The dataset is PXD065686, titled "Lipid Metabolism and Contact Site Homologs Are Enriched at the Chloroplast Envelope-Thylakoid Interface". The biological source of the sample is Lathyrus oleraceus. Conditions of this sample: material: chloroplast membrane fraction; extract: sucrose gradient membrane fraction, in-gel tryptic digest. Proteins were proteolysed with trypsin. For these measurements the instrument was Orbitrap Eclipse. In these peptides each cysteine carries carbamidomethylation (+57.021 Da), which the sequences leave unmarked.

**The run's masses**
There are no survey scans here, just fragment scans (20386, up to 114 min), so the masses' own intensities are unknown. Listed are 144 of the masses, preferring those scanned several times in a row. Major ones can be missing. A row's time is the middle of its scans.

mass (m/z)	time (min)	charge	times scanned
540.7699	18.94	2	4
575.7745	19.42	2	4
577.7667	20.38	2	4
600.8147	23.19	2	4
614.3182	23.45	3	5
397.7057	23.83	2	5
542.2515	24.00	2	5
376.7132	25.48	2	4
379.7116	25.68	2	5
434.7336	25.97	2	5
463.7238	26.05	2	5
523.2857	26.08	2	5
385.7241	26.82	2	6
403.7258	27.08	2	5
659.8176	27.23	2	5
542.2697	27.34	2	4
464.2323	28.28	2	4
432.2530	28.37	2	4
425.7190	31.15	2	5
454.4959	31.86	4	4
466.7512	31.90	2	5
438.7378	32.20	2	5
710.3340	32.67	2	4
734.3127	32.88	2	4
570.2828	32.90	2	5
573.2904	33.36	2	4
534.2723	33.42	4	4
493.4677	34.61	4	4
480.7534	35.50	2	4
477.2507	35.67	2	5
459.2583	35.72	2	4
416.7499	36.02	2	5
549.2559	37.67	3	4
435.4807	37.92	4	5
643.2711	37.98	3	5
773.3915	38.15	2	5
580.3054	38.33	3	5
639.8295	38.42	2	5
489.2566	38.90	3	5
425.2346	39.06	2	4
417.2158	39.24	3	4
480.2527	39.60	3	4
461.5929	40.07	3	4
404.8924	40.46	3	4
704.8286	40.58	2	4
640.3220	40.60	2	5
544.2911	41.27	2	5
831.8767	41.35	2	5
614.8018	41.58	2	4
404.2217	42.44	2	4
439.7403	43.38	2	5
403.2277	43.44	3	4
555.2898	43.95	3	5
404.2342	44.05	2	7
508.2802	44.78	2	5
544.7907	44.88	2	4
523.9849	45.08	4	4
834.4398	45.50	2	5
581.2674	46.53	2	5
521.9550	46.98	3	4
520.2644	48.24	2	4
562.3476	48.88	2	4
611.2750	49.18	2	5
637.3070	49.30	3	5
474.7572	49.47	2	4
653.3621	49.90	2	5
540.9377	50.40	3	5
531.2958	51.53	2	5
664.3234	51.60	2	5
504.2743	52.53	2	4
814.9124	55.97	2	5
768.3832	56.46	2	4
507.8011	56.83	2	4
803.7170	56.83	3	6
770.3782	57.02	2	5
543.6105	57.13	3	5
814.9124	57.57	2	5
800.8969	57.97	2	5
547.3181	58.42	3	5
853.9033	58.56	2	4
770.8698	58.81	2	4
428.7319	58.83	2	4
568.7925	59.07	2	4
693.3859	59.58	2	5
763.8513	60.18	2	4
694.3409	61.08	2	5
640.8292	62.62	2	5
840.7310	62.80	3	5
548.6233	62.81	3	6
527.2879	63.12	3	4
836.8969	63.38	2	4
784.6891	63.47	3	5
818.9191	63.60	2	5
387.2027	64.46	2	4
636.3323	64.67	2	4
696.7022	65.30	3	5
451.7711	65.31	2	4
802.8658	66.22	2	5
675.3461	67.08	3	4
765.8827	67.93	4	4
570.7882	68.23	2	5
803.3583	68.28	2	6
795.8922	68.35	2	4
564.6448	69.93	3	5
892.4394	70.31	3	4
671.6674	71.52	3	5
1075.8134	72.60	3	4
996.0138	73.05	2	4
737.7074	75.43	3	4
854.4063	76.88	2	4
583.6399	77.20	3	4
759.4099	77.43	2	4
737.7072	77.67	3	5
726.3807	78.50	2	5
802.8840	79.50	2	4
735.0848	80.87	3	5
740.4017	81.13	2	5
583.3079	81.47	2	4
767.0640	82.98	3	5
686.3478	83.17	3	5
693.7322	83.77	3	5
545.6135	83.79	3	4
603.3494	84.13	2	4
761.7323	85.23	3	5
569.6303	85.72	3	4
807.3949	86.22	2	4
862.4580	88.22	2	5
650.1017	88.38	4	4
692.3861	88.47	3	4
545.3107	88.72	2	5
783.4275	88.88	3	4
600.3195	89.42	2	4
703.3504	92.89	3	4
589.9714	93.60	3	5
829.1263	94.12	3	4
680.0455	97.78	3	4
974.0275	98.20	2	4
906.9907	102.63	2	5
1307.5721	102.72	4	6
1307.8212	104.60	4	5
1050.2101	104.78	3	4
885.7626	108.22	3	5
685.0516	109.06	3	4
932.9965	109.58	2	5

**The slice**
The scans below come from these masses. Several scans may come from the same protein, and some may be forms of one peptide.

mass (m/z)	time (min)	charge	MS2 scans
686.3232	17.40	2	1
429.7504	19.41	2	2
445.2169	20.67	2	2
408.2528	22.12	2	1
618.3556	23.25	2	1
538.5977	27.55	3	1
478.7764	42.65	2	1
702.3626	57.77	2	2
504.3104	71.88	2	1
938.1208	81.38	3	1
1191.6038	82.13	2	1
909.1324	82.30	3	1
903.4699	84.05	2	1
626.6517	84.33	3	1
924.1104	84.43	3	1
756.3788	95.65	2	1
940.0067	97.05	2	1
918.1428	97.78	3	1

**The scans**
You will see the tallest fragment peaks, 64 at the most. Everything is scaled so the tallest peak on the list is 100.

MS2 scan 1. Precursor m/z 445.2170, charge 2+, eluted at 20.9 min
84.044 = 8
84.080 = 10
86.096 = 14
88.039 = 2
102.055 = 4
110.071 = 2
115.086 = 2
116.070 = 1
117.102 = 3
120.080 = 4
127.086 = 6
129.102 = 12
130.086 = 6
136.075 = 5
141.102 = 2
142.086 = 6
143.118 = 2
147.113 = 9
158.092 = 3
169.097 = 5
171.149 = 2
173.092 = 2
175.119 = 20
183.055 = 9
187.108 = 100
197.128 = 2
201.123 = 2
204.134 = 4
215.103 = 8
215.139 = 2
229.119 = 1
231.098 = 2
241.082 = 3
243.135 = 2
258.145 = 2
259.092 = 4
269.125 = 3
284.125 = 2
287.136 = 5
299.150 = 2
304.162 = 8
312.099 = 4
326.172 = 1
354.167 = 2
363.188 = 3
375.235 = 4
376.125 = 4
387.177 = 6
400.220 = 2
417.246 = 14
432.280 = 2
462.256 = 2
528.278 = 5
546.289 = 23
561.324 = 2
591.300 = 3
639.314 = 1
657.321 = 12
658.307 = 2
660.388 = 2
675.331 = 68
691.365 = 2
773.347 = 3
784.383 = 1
Match: DVEEIER (prob. 99%)
Protein: UDP-N-acetylmuramoyl-L-alanyl-D-glutamate--2,6-diaminopimelate ligase MurE homolog, chloroplastic (KIW84_070875, A0A9D4ZSV2)
Fragment matches:
y1	175.12
y2	304.16
y3	417.25
y4	546.29
y5	675.33
b2	215.10
y1-NH3	158.09
y2-NH3	287.14
y3-NH3	400.22
y4-H2O	528.28
y5-H2O	657.32
y5-NH3	658.31
a1	88.04
a2	187.11
int(VE-CO)	201.12
int(EI-CO)	215.14
int(VE)	229.12
int(EE-CO)	231.10
int(EE-H2O)	241.08
int(EI)	243.14
int(EE)	259.09
imm(E-H2O)	84.04
imm(L/I)	86.10
imm(E)	102.06

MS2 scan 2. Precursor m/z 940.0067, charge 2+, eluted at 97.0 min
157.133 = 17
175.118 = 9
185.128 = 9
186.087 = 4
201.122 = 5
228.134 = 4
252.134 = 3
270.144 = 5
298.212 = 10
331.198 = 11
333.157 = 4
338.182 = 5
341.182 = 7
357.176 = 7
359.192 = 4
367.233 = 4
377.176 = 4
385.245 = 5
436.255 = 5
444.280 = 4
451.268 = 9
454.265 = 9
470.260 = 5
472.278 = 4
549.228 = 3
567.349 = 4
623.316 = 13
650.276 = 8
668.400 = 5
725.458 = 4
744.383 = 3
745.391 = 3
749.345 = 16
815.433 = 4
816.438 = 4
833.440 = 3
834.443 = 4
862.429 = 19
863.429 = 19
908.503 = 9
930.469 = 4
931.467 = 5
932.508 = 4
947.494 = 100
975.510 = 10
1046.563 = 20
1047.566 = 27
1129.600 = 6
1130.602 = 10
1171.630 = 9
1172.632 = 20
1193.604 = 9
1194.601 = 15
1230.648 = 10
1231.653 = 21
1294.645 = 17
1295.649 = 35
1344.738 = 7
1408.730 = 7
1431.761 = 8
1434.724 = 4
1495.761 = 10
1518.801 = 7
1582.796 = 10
Match: AIISSLTM(ox)VPNIGDIYR (prob. 99%)
Protein: polyribonucleotide nucleotidyltransferase (KIW84_032907, A0A9D5B2D4)
Fragment matches:
y1	175.12
y2	338.18
y3	451.27
y5	623.32
y8	947.49
y9	1046.56
y10	1193.60
y11	1294.65
b2	185.13
b3	298.21
b4	385.25
b5	472.28
b8	833.44
b9	932.51
y8-NH3	930.47
y10-CH4SO	1129.60
y11-CH4SO	1230.65
b4-H2O	367.23
b5-H2O	454.27
b6-H2O	567.35
b7-H2O	668.40
b8-H2O	815.43
a2	157.13
a5	444.28
int(IS)	201.12
int(NI)	228.13
b8-H2O 13C	816.44
y8-NH3 13C	931.47

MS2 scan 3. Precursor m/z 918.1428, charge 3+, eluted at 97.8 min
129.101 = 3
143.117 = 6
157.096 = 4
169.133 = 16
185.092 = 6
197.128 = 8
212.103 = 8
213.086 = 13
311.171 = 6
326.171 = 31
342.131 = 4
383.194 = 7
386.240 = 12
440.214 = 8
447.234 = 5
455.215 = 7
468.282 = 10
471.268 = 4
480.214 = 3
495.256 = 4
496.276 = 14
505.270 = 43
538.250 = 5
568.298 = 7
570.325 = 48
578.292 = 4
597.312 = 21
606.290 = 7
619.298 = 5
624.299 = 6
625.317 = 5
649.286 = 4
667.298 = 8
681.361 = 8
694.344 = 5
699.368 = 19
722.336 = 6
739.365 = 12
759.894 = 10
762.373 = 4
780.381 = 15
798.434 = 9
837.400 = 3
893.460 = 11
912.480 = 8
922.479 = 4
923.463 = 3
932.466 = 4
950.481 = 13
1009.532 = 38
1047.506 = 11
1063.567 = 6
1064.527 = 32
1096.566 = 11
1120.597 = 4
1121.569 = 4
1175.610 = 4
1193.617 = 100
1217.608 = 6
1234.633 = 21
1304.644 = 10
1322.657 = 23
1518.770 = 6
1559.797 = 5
Match: GIPDLPDELLGNPVEPSPNVEPSPAAK (prob. 99%)
Protein: allene-oxide cyclase (KIW84_022864, A0A9D4YFX7)
Fragment matches:
y4	386.24
y6	570.33
y7	699.37
y8	798.43
y9	912.48
y10	1009.53
y10^2	505.27
y11	1096.57
y12	1193.62
y12^2	597.31
y13	1322.66
y15	1518.77
y15^2	759.89
b4	383.19
b5	496.28
b8	837.40
b9	950.48
b10	1063.57
b11	1120.60
b12	1234.63
b15	1559.80
y1-H2O	129.10
y7-H2O	681.36
y12-H2O	1175.61
y13-H2O	1304.64
y18-NH3^2	893.46
b9-H2O	932.47
b12-NH3	1217.61
a2	143.12
a5	468.28
int(PS-CO)	157.10
int(PV-CO)	169.13
int(PS)	185.09
int(PV)	197.13
int(NP)	212.10
int(PD)	213.09
int(NPV)	311.17
int(IPD)	326.17
int(PDE)	342.13
int(NPVE)	440.21
int(LPDE)	455.22
int(PSPNV)	495.26
int(PDLPD)	538.25
int(PDELL)	568.30
int(PSPNVE)	624.30
int(PDELLG)	625.32
int(PDLPDE)	667.30

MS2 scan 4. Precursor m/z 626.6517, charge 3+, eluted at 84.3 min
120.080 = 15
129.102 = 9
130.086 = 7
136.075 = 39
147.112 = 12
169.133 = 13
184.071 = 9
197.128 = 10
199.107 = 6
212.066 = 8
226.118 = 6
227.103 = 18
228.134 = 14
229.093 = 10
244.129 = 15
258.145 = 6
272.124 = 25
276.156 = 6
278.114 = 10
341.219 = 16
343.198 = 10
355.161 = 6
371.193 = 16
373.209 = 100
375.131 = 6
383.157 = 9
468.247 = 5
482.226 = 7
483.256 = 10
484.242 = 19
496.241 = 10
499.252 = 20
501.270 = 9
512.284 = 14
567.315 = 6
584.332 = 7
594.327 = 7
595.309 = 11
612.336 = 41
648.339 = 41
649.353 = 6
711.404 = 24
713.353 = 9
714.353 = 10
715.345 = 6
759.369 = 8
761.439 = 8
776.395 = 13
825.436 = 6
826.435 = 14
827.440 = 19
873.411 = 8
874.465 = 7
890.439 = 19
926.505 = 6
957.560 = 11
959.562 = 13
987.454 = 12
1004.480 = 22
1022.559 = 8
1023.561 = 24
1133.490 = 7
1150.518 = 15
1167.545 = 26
Match: N(deam)GVVQLVYNNQFQPEK (prob. 95%)
Protein: Peroxiredoxin Q, chloroplastic (KIW84_040684, A0A9D5AKE0)
Fragment matches:
y1	147.11
y2	276.16
y3	373.21
y4	501.27
y5	648.34
y6	776.40
y7	890.44
y8	1004.48
y9	1167.55
b3	272.12
b4	371.19
b5	499.25
b6	612.34
b7	711.40
b8	874.47
y1-H2O	129.10
y1-NH3	130.09
y2-H2O	258.15
y4-H2O	483.26
y4-NH3	484.24
y6-NH3	759.37
y7-NH3	873.41
y8-NH3	987.45
y9-NH3	1150.52
b5-NH3	482.23
b6-H2O	594.33
b6-NH3	595.31
a3	244.13
a4	343.20
int(PE-CO)	199.11
int(QP)	226.12
int(PE)	227.10
int(VQ)	228.13
int(NN)	229.09
int(YN)	278.11
int(VQL)	341.22
int(QPE)	355.16
imm(F)	120.08
imm(Y)	136.08

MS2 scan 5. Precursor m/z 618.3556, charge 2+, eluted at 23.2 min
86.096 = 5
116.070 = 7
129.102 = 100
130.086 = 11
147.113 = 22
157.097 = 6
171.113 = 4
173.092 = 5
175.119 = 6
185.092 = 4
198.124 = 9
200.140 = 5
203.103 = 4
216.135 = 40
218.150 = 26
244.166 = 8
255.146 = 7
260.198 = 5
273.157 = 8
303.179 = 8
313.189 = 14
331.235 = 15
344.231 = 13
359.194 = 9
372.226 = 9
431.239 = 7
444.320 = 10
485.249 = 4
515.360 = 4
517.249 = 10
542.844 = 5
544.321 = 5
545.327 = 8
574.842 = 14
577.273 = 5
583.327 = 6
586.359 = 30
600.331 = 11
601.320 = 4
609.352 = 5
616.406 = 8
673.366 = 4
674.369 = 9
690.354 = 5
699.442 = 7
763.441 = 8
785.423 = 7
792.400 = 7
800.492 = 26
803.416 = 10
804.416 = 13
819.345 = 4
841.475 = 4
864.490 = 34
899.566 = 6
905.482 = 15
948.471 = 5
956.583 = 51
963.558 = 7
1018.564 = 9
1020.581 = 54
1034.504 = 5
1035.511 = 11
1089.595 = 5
Match: SKGVTM(ox)TALLAK (prob. 99%)
Protein: Dihydrolipoamide acetyltransferase component of pyruvate dehydrogenase complex (KIW84_065047, A0A9D5A927)
Fragment matches:
y1	147.11
y2	218.15
y3	331.24
y4	444.32
y5	515.36
y6	616.41
y7	763.44
y8	864.49
y9	963.56
y10	1020.58
y11^2	574.84
b2	216.14
b3	273.16
b4	372.23
b8	792.40
b9	905.48
b10	1018.56
b11	1089.60
y1-H2O	129.10
y1-NH3	130.09
y2-H2O	200.14
y7-CH4SO	699.44
y8-CH4SO	800.49
y9-CH4SO	899.57
y10-CH4SO	956.58
y11-CH4SO^2	542.84
b2-H2O	198.12
b3-H2O	255.15
b9-CH4SO	841.48
a4	344.23
prec-CH4SO^2	586.36
prec-H2O^2	609.35
int(GV)	157.10
int(TA)	173.09
imm(L/I)	86.10

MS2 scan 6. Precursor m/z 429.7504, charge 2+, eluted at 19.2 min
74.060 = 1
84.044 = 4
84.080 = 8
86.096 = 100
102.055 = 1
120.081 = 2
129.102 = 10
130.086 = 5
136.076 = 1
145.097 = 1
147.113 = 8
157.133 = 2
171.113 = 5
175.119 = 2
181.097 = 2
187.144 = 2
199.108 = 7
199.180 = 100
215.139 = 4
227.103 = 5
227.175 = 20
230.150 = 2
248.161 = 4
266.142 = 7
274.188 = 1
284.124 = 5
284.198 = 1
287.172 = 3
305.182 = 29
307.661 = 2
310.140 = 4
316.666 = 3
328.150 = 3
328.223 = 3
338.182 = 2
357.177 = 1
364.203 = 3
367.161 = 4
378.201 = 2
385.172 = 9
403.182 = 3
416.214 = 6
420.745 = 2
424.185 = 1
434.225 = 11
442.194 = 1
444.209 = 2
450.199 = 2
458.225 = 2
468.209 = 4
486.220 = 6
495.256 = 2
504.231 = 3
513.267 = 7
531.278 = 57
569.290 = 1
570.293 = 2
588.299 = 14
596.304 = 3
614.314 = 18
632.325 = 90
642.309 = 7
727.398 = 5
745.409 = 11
Match: LITPEGTK (prob. 99%)
Protein: Ferredoxin-2 (Q7M258)
Fragment matches:
y1	147.11
y2	248.16
y3	305.18
y4	434.23
y5	531.28
y5^2	266.14
y6	632.33
y6^2	316.67
y7	745.41
b2	227.18
b3	328.22
y1-H2O	129.10
y1-NH3	130.09
y2-H2O	230.15
y3-H2O	287.17
y4-H2O	416.21
y5-H2O	513.27
y6-H2O	614.31
y6-H2O^2	307.66
y7-H2O	727.40
y7-H2O^2	364.20
a2	199.18
prec-H2O^2	420.75
int(TP-CO)	171.11
int(TP-H2O)	181.10
int(IT-CO)	187.14
int(TP)	199.11
int(IT)	215.14
int(PE)	227.10
int(PEG)	284.12
int(TPE-H2O)	310.14
int(TPE)	328.15
int(TPEG)	385.17
imm(T)	74.06
imm(E-H2O)	84.04
imm(K-NH3)	84.08
imm(L/I)	86.10
imm(E)	102.06

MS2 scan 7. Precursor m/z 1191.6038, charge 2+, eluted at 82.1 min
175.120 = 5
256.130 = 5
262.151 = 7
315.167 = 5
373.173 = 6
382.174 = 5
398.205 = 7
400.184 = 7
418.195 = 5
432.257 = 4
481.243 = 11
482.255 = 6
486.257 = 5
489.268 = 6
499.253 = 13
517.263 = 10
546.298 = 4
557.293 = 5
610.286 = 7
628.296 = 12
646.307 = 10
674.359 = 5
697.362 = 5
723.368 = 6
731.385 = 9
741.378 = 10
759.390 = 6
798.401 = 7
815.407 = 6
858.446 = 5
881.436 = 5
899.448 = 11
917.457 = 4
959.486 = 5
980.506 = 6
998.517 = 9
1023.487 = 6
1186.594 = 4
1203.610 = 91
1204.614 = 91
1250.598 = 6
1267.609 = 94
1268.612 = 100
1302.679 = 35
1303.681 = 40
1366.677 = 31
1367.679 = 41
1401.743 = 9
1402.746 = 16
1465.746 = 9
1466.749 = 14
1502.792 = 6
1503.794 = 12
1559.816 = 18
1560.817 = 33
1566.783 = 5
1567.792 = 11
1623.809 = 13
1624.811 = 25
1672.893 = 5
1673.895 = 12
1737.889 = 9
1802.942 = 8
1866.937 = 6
Match: TTASGVELGTVVPFTTM(ox)QNAVSR (prob. 99%)
Protein: Dihydrolipoamide acetyltransferase component of pyruvate dehydrogenase complex (KIW84_065047, A0A9D5A927)
Fragment matches:
y1	175.12
y2	262.15
y4	432.26
y5	546.30
y6	674.36
y9	1023.49
y11	1267.61
y12	1366.68
y13	1465.75
y14	1566.78
y15	1623.81
b5	418.20
b6	517.26
b7	646.31
b8	759.39
b10	917.46
y8-CH4SO	858.45
y9-CH4SO	959.49
y11-CH4SO	1203.61
y11-NH3	1250.60
y12-CH4SO	1302.68
y13-CH4SO	1401.74
y14-CH4SO	1502.79
y15-CH4SO	1559.82
y16-CH4SO	1672.89
b3-H2O	256.13
b5-H2O	400.18
b6-H2O	499.25
b7-H2O	628.30
b8-H2O	741.38
b9-H2O	798.40
b10-H2O	899.45
b11-H2O	998.52
a6	489.27
int(ASGV)	315.17
int(SGVE)	373.17
y11-CH4SO 13C	1204.61
y11 13C	1268.61
y12-CH4SO 13C	1303.68
y12 13C	1367.68
y13 13C	1466.75
y15-CH4SO 13C	1560.82
y15 13C	1624.81

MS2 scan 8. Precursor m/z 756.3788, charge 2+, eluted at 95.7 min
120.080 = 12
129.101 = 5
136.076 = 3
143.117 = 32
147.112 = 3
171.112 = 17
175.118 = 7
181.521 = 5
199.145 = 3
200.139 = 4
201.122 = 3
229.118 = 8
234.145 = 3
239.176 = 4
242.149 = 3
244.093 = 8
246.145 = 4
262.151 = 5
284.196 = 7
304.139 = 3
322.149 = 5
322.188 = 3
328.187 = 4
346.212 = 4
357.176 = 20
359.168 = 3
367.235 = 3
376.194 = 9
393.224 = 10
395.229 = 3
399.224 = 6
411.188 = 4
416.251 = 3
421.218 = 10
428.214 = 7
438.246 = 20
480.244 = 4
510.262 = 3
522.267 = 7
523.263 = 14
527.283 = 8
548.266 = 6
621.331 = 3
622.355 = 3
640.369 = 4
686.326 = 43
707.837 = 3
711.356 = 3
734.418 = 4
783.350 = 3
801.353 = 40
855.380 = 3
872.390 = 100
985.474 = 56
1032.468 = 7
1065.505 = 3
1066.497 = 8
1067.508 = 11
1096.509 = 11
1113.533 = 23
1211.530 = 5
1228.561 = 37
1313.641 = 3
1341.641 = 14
Match: AVLDQLADYFNSR (prob. 99%)
Protein: Rubisco LSMT substrate-binding domain-containing protein (KIW84_012179, A0A9D5BH28)
Fragment matches:
y1	175.12
y2	262.15
y3	376.19
y4	523.26
y5	686.33
y6	801.35
y7	872.39
y8	985.47
y9	1113.53
y10	1228.56
y11	1341.64
b2	171.11
b3	284.20
b4	399.22
b5	527.28
b6	640.37
y3-NH3	359.17
y6-H2O	783.35
y9-NH3	1096.51
y9-H2O^2	548.27
y10-NH3	1211.53
b5-NH3	510.26
b6-H2O	622.36
a2	143.12
int(LD-CO)	201.12
int(LD)	229.12
int(QL)	242.15
int(DQ)	244.09
int(VLD)	328.19
int(LDQ)	357.18
int(DQLA)	428.21
imm(F)	120.08
imm(Y)	136.08

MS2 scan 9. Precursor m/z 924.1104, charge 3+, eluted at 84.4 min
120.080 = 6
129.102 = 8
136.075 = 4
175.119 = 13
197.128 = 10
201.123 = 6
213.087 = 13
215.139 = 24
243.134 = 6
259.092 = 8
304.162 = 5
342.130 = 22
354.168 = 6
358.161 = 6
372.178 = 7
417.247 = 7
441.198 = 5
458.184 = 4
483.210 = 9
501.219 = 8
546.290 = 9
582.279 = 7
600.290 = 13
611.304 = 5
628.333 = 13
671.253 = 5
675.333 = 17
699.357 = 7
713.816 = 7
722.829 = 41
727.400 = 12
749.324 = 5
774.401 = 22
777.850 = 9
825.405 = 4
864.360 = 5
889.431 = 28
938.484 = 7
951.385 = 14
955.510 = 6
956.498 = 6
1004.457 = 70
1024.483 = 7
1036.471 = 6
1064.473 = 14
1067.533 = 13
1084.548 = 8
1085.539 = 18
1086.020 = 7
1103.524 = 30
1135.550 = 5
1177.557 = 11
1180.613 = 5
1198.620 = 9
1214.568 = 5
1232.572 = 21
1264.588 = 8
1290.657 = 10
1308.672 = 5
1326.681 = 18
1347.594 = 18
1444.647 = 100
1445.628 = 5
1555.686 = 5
Against scan 1, this peptide measures about 1880.89 Da heavier. Shared peaks include scan 1's y1, y2, y3, y4 and y5.
Match: EIEEVVKEELQPDEVDDVEEIER (prob. 99%)
Protein: UDP-N-acetylmuramoyl-L-alanyl-D-glutamate--2,6-diaminopimelate ligase MurE homolog, chloroplastic (KIW84_070875, A0A9D4ZSV2)
Fragment matches:
y1	175.12
y2	304.16
y3	417.25
y4	546.29
y5	675.33
y6	774.40
y7	889.43
y8	1004.46
y9	1103.52
y10	1232.57
y11	1347.59
y12	1444.65
y12^2	722.83
y18^2	1086.02
y19^2	1135.55
y21^2	1264.59
b2	243.13
b3	372.18
b4	501.22
b5	600.29
b6	699.36
b8	956.50
b9	1085.54
b10	1198.62
b11	1326.68
b20^2	1177.56
y10-H2O	1214.57
y12-H2O^2	713.82
y13-NH3	1555.69
y13-H2O^2	777.85
b3-H2O	354.17
b4-H2O	483.21
b5-H2O	582.28
b8-H2O	938.48
b9-H2O	1067.53
b10-H2O	1180.61
b11-H2O	1308.67
b14-H2O^2	825.41
a2	215.14
int(PD)	213.09
int(EE)	259.09
int(PDE)	342.13
int(EEV)	358.16
int(PDEV)	441.20
int(PDEVDD)	671.25

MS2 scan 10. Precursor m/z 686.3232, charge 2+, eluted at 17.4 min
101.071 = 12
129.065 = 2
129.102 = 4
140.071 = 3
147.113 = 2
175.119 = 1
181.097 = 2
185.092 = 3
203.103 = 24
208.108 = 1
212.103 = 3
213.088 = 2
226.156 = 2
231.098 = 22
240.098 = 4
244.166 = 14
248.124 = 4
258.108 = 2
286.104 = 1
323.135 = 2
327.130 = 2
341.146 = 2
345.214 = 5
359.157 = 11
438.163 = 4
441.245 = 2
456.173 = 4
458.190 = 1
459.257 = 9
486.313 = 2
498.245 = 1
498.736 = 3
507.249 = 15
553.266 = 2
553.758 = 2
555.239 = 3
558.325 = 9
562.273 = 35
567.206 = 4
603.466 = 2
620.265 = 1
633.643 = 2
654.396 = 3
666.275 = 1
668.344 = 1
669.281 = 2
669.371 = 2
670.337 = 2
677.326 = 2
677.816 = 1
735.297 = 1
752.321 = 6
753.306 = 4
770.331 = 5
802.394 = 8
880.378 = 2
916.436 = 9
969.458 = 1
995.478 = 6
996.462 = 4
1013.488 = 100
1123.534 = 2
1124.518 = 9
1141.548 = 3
Match: TEQPNDEVNTPK (prob. 99%)
Protein: polyribonucleotide nucleotidyltransferase (KIW84_032907, A0A9D5B2D4)
Fragment matches:
y1	147.11
y2	244.17
y3	345.21
y4	459.26
y5	558.33
y7	802.39
y8	916.44
y9	1013.49
y9^2	507.25
y10	1141.55
b2	231.10
b3	359.16
y1-H2O	129.10
y2-H2O	226.16
y4-H2O	441.25
y6-NH3	670.34
y9-H2O	995.48
y9-NH3	996.46
y9-H2O^2	498.25
y9-NH3^2	498.74
y10-H2O	1123.53
y10-NH3	1124.52
y10-H2O^2	562.27
b2-H2O	213.09
b3-H2O	341.15
a2	203.10
prec-NH3^2	677.82
int(PN)	212.10
int(EQ-H2O)	240.10
int(EQ)	258.11
int(PND)	327.13
int(PNDE)	456.17
int(NDEV)	458.19
int(PNDEV)	555.24
int(PNDEVN)	669.28
imm(Q)	101.07

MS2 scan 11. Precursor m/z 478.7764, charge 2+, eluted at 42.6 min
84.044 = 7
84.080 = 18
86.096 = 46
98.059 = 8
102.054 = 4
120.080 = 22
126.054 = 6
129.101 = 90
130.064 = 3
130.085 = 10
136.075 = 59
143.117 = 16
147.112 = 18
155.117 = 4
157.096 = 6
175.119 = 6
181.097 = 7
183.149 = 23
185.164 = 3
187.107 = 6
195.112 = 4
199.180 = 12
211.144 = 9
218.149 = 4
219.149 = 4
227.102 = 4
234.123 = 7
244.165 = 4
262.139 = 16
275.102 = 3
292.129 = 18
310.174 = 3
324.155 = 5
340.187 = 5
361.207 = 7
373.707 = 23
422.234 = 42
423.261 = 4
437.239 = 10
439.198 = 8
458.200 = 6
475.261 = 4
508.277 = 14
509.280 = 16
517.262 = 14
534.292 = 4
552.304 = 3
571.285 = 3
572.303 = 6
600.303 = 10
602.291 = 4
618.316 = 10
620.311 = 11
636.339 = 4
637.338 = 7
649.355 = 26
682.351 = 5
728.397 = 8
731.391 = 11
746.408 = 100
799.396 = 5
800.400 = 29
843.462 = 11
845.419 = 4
Match: LPPPELYK (prob. 99%)
Protein: polyribonucleotide nucleotidyltransferase (KIW84_032907, A0A9D5B2D4)
Fragment matches:
y1	147.11
y2	310.17
y3	423.26
y4	552.30
y5	649.36
y6	746.41
y6^2	373.71
y7	843.46
y7^2	422.23
b2	211.14
b5	534.29
y1-H2O	129.10
y1-NH3	130.09
y6-H2O	728.40
a2	183.15
int(PP)	195.11
int(PE)	227.10
int(PPE)	324.16
int(PEL)	340.19
int(PPEL)	437.24
int(PPELY)	600.30
imm(E-H2O)	84.04
imm(K-NH3)	84.08
imm(L/I)	86.10
imm(E)	102.05
imm(Y)	136.08
Apparently also in the isolation window: GVYQFVDK, charge 2, m/z 478.25; its peaks: b2 157.10, y2 262.14, y3 361.21, y4 508.28, y5 636.34, y6 799.40

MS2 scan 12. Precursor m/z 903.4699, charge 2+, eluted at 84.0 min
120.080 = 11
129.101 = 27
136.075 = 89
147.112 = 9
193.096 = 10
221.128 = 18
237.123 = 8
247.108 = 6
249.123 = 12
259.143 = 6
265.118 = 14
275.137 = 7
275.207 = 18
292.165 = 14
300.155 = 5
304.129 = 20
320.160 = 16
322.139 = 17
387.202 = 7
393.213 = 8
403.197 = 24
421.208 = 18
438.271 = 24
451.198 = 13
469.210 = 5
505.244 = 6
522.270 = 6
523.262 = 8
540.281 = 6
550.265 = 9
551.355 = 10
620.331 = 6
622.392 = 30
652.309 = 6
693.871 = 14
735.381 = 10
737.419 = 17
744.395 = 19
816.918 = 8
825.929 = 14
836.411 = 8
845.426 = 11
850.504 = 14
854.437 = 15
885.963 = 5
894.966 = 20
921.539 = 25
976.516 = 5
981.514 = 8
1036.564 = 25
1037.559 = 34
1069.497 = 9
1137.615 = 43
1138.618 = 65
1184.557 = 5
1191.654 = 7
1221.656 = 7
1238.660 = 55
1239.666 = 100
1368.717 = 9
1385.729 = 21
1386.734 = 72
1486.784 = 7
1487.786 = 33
Match: VGYTFTTDALDALYKK (prob. 99%)
Protein: Dihydrolipoamide acetyltransferase component of pyruvate dehydrogenase complex (KIW84_065047, A0A9D5A927)
Fragment matches:
y1	147.11
y2	275.21
y3	438.27
y4	551.36
y5	622.39
y6	737.42
y7	850.50
y8	921.54
y9	1036.56
y10	1137.62
y11	1238.66
y12	1385.73
y13	1486.78
b3	320.16
b4	421.21
b11	1184.56
y13-NH3^2	735.38
y14-NH3^2	816.92
y15-NH3^2	845.43
b4-H2O	403.20
b5-H2O	550.27
a2	129.10
a3	292.17
a4	393.21
int(TF-CO)	221.13
int(YT-CO)	237.12
int(YT-H2O)	247.11
int(TF)	249.12
int(YT)	265.12
int(DAL)	300.16
int(GYT-H2O)	304.13
int(GYT)	322.14
int(GYTF)	469.21
imm(F)	120.08
imm(Y)	136.08

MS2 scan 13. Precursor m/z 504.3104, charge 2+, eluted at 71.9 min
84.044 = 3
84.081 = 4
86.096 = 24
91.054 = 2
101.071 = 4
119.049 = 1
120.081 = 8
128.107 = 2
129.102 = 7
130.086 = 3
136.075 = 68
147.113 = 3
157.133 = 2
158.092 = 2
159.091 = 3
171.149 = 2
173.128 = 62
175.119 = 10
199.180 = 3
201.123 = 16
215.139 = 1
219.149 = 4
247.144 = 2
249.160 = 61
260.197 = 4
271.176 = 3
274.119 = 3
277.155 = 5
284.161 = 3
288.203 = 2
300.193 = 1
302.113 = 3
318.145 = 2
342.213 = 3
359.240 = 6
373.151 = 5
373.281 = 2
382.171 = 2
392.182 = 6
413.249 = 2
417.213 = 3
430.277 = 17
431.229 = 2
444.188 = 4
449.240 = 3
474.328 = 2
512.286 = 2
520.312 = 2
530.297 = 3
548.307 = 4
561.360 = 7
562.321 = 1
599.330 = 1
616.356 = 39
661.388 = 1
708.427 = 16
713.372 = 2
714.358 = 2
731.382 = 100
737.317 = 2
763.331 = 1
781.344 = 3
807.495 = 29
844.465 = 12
Match: TVVFSTLIK (prob. 99%)
Protein: Pentatricopeptide repeat-containing protein (KIW84_014756, A0A9D5BNI2)
Fragment matches:
y1	147.11
y2	260.20
y3	373.28
y4	474.33
y5	561.36
y6	708.43
y7	807.50
b2	201.12
b3	300.19
y1-H2O	129.10
y1-NH3	130.09
a2	173.13
int(FSTL)	449.24
imm(K-NH3)	84.08
imm(L/I)	86.10
imm(F)	120.08
Apparently also in the isolation window: YIDWAALR, charge 2, m/z 504.27; its peaks: y1 175.12, b2 277.16, y2 288.20, y3 359.24, b3 392.18, y4 430.28, y5 616.36, y6 731.38, y7 844.47

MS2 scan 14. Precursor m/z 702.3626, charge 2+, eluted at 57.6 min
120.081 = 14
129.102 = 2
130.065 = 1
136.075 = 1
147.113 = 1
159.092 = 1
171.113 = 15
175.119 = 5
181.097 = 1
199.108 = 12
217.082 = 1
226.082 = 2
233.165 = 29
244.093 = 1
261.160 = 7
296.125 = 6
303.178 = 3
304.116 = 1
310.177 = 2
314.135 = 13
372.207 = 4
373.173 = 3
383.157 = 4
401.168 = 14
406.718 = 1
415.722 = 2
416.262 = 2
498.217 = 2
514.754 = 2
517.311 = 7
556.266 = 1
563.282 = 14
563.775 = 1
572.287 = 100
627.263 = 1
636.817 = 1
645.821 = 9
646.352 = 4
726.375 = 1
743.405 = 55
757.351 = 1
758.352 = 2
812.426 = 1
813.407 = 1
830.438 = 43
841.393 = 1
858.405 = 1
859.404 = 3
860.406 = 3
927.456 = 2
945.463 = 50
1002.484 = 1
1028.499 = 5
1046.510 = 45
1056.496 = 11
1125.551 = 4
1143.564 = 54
Match: LFPTDSPETLQR (prob. 99%)
Protein: Embryo defective 2759 (KIW84_053394, A0A9D5AIR1)
Fragment matches:
y1	175.12
y2	303.18
y3	416.26
y4	517.31
y5	646.35
y6	743.41
y6^2	372.21
y7	830.44
y7^2	415.72
y8	945.46
y9	1046.51
y10	1143.56
y10^2	572.29
y11^2	645.82
b2	261.16
y6-NH3	726.38
y7-H2O	812.43
y7-NH3	813.41
y7-H2O^2	406.72
y8-H2O	927.46
y9-H2O	1028.50
y9-H2O^2	514.75
y10-H2O	1125.55
y10-H2O^2	563.28
y10-NH3^2	563.78
y11-H2O^2	636.82
a2	233.17
int(PT-CO)	171.11
int(PT-H2O)	181.10
int(PT)	199.11
int(TD)	217.08
int(PTD-H2O)	296.13
int(TDS)	304.12
int(PTD)	314.14
int(PTDS)	401.17
int(PTDSP)	498.22
int(PTDSPE)	627.26
imm(F)	120.08

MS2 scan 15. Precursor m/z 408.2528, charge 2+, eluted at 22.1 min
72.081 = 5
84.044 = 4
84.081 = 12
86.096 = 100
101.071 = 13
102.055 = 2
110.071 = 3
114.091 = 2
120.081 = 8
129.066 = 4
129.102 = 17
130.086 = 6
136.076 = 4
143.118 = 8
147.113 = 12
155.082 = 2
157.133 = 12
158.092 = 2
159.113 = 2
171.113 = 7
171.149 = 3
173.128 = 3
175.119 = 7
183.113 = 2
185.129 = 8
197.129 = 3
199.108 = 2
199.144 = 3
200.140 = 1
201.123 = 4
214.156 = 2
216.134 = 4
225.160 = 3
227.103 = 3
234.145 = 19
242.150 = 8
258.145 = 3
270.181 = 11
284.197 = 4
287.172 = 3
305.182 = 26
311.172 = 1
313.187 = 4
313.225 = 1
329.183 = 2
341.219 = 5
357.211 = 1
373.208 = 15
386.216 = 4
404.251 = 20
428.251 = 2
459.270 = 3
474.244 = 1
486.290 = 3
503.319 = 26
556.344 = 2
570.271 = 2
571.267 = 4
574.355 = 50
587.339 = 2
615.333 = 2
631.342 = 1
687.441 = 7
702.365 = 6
Match: GAIAVVASK (prob. 99%)
Protein: UDP-N-acetylmuramoyl-L-alanyl-D-glutamate--2,6-diaminopimelate ligase MurE homolog, chloroplastic (KIW84_070875, A0A9D4ZSV2)
Fragment matches:
y1	147.11
y2	234.15
y3	305.18
y4	404.25
y5	503.32
y6	574.36
y7	687.44
b2	129.07
b3	242.15
b4	313.19
y1-H2O	129.10
y1-NH3	130.09
y2-H2O	216.13
y3-H2O	287.17
y5-NH3	486.29
y6-H2O	556.34
a2	101.07
a3	214.16
int(AV-CO)	143.12
int(AI-CO)	157.13
int(AV)	171.11
int(VV-CO)	171.15
int(AI)	185.13
int(VV)	199.14
int(VAS)	258.15
int(AVV)	270.18
int(IAV)	284.20
int(AVVA)	341.22
int(VVAS)	357.21
imm(V)	72.08
imm(K-NH3)	84.08
imm(L/I)	86.10

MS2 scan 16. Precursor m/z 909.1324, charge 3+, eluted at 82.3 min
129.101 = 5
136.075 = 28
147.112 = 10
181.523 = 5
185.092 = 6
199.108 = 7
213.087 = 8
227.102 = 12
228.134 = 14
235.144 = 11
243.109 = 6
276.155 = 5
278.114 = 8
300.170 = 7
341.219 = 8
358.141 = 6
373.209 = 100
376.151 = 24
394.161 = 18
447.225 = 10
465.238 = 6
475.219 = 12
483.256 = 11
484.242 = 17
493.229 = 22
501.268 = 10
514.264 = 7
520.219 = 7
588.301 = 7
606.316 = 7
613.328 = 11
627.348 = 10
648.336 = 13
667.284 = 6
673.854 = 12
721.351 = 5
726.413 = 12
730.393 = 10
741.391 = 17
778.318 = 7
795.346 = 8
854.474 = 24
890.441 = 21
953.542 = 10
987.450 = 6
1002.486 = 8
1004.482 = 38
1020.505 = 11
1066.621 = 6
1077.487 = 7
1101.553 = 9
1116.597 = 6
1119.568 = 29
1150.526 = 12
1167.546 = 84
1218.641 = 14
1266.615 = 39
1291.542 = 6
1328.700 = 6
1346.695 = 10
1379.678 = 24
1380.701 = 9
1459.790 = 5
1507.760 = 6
Compared with scan 4, the neutral mass is about 847.44 Da heavier. Recurring here: that scan's y1, y2, y3, y4, y5, y7, y8 and y9. Moved by the same mass: that scan's b3 to 1119.57 (b10 here), b4 to 1218.64 (b11 here), b5 to 1346.70 (b12 here), b6 to 1459.79 (b13 here).
Match: ETYVIDKNGVVQLVYNNQFQPEK (prob. 99%)
Protein: Peroxiredoxin Q, chloroplastic (KIW84_040684, A0A9D5AKE0)
Fragment matches:
y1	147.11
y2	276.16
y3	373.21
y4	501.27
y5	648.34
y7	890.44
y8	1004.48
y9	1167.55
y10	1266.62
y12	1507.76
b3	394.16
b4	493.23
b5	606.32
b6	721.35
b9	1020.51
b10	1119.57
b11	1218.64
b12	1346.70
b12^2	673.85
b13	1459.79
b13^2	730.39
y1-H2O	129.10
y4-H2O	483.26
y4-NH3	484.24
y8-NH3	987.45
y9-NH3	1150.53
b2-H2O	213.09
b3-H2O	376.15
b4-H2O	475.22
b5-H2O	588.30
b9-H2O	1002.49
b10-H2O	1101.55
b12-H2O	1328.70
a4	465.24
int(PE-CO)	199.11
int(PE)	227.10
int(VQ)	228.13
int(NQ)	243.11
int(YN)	278.11
int(KNG)	300.17
int(VQL)	341.22
int(YNNQ)	520.22
imm(Y)	136.08

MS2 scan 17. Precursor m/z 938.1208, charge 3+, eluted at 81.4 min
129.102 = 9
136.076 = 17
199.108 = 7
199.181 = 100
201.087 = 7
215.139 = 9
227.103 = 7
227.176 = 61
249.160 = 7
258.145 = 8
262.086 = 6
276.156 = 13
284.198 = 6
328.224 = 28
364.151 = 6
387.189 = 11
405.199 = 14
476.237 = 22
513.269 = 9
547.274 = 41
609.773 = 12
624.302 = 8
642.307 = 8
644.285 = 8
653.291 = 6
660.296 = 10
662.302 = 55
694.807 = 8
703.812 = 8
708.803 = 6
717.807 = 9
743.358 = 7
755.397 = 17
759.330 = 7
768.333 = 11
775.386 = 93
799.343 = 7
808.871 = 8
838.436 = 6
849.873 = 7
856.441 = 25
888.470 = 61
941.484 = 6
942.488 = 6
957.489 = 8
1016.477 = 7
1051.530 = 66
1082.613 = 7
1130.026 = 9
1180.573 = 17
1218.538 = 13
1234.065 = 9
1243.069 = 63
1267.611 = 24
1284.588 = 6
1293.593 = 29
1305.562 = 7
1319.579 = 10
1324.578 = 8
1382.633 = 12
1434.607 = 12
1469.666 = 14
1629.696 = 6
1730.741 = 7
Relative to scan 6, the neutral mass is about 1953.85 Da heavier. Recurring here: scan 6's b2 and b3. Shifted by that mass, divided by the ion's charge: scan 6's y5^2 to 1243.07 (y22^2 here), y6^2 to 1293.59 (y23^2 here).
Match: LITPEGTKEITCSDSEYILDAAEEK (prob. 99%)
Protein: Ferredoxin-2 (Q7M258)
Fragment matches:
y2	276.16
y3	405.20
y4	476.24
y5	547.27
y6	662.30
y7	775.39
y8	888.47
y9	1051.53
y10	1180.57
y11	1267.61
y12	1382.63
y13	1469.67
y14	1629.70
y15	1730.74
y20^2	1130.03
y22^2	1243.07
y23^2	1293.59
b2	227.18
b3	328.22
b10	1082.61
y1-H2O	129.10
y2-H2O	258.15
y3-H2O	387.19
y6-H2O	644.29
y22-H2O^2	1234.07
y23-H2O^2	1284.59
a2	199.18
int(TP)	199.11
int(AE)	201.09
int(IT)	215.14
int(PE)	227.10
int(TC)	262.09
int(PEGTK)	513.27
int(PEGTKE)	642.31
imm(Y)	136.08

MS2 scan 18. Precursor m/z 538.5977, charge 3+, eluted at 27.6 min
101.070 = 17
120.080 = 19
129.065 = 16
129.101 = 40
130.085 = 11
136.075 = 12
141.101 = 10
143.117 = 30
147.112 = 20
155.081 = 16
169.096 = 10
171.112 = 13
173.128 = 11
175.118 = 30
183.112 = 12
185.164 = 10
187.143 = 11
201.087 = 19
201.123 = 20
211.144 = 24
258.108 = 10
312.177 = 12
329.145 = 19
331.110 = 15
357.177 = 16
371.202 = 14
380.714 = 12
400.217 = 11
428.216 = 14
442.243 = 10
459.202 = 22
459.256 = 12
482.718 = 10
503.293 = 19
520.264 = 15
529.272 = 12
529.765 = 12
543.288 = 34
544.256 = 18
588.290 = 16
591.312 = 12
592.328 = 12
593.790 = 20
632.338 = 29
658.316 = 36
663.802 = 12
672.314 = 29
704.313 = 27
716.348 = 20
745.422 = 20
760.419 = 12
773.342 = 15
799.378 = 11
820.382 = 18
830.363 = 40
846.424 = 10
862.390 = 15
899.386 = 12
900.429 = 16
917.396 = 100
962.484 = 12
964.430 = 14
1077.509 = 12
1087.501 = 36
Match: AGAEVVGISGDN(deam)TASHK (prob. 98%)
Protein: Peroxiredoxin Q, chloroplastic (KIW84_040684, A0A9D5AKE0)
Fragment matches:
y1	147.11
y3	371.20
y4	442.24
y5	543.29
y6	658.32
y7	773.34
y8	830.36
y9	917.40
y9^2	459.20
y11	1087.50
y11^2	544.26
y12^2	593.79
b2	129.07
b4	329.15
b5	428.22
y1-H2O	129.10
y1-NH3	130.09
y9-H2O	899.39
a2	101.07
a5	400.22
int(GAE)	258.11
int(GAEV)	357.18

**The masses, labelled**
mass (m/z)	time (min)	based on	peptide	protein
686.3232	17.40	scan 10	TEQPNDEVNTPK	polyribonucleotide nucleotidyltransferase (A0A9D5B2D4)
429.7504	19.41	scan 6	LITPEGTK	Ferredoxin-2 (Q7M258)
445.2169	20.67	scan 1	DVEEIER	UDP-N-acetylmuramoyl-L-alanyl-D-glutamate--2,6-diaminopimelate ligase MurE homolog, chloroplastic (A0A9D4ZSV2)
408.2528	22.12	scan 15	GAIAVVASK	UDP-N-acetylmuramoyl-L-alanyl-D-glutamate--2,6-diaminopimelate ligase MurE homolog, chloroplastic (A0A9D4ZSV2)
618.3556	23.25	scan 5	SKGVTM(ox)TALLAK	Dihydrolipoamide acetyltransferase component of pyruvate dehydrogenase complex (A0A9D5A927)
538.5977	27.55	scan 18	AGAEVVGISGDN(deam)TASHK	Peroxiredoxin Q, chloroplastic (A0A9D5AKE0)
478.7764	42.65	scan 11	LPPPELYK	polyribonucleotide nucleotidyltransferase (A0A9D5B2D4)
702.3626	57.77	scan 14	LFPTDSPETLQR	Embryo defective 2759 (A0A9D5AIR1)
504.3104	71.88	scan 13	TVVFSTLIK	Pentatricopeptide repeat-containing protein (A0A9D5BNI2)
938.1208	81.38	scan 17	LITPEGTKEITCSDSEYILDAAEEK	Ferredoxin-2 (Q7M258)
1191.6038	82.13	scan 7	TTASGVELGTVVPFTTM(ox)QNAVSR	Dihydrolipoamide acetyltransferase component of pyruvate dehydrogenase complex (A0A9D5A927)
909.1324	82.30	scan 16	ETYVIDKNGVVQLVYNNQFQPEK	Peroxiredoxin Q, chloroplastic (A0A9D5AKE0)
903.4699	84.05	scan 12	VGYTFTTDALDALYKK	Dihydrolipoamide acetyltransferase component of pyruvate dehydrogenase complex (A0A9D5A927)
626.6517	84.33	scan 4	N(deam)GVVQLVYNNQFQPEK	Peroxiredoxin Q, chloroplastic (A0A9D5AKE0)
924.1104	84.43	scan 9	EIEEVVKEELQPDEVDDVEEIER	UDP-N-acetylmuramoyl-L-alanyl-D-glutamate--2,6-diaminopimelate ligase MurE homolog, chloroplastic (A0A9D4ZSV2)
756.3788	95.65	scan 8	AVLDQLADYFNSR	Rubisco LSMT substrate-binding domain-containing protein (A0A9D5BH28)
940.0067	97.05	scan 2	AIISSLTM(ox)VPNIGDIYR	polyribonucleotide nucleotidyltransferase (A0A9D5B2D4)
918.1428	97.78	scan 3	GIPDLPDELLGNPVEPSPNVEPSPAAK	allene-oxide cyclase (A0A9D4YFX7)

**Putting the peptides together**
- Scans 1, 9 and 15: 3 peptides of UDP-N-acetylmuramoyl-L-alanyl-D-glutamate--2,6-diaminopimelate ligase MurE homolog, chloroplastic (KIW84_070875, A0A9D4ZSV2). These scans cover residues 155-177 and 289-297 of its 756 residues.
- Scans 2, 10 and 11: 3 peptides of polyribonucleotide nucleotidyltransferase (KIW84_032907, A0A9D5B2D4). These scans cover residues 319-326, 747-763 and 863-874 of its 936 residues.
- Scans 4, 16 and 18: 3 peptides of Peroxiredoxin Q, chloroplastic (KIW84_040684, A0A9D5AKE0). These scans cover residues 135-151 and 189-211 of its 223 residues.
- Scans 5, 7 and 12: 3 peptides of Dihydrolipoamide acetyltransferase component of pyruvate dehydrogenase complex (KIW84_065047, A0A9D5A927). These scans cover residues 237-259, 272-287 and 290-301 of its 466 residues.
- Scans 6 and 17: 2 peptides of Ferredoxin-2 (Q7M258). These scans cover residues 7-31 of its 40 residues.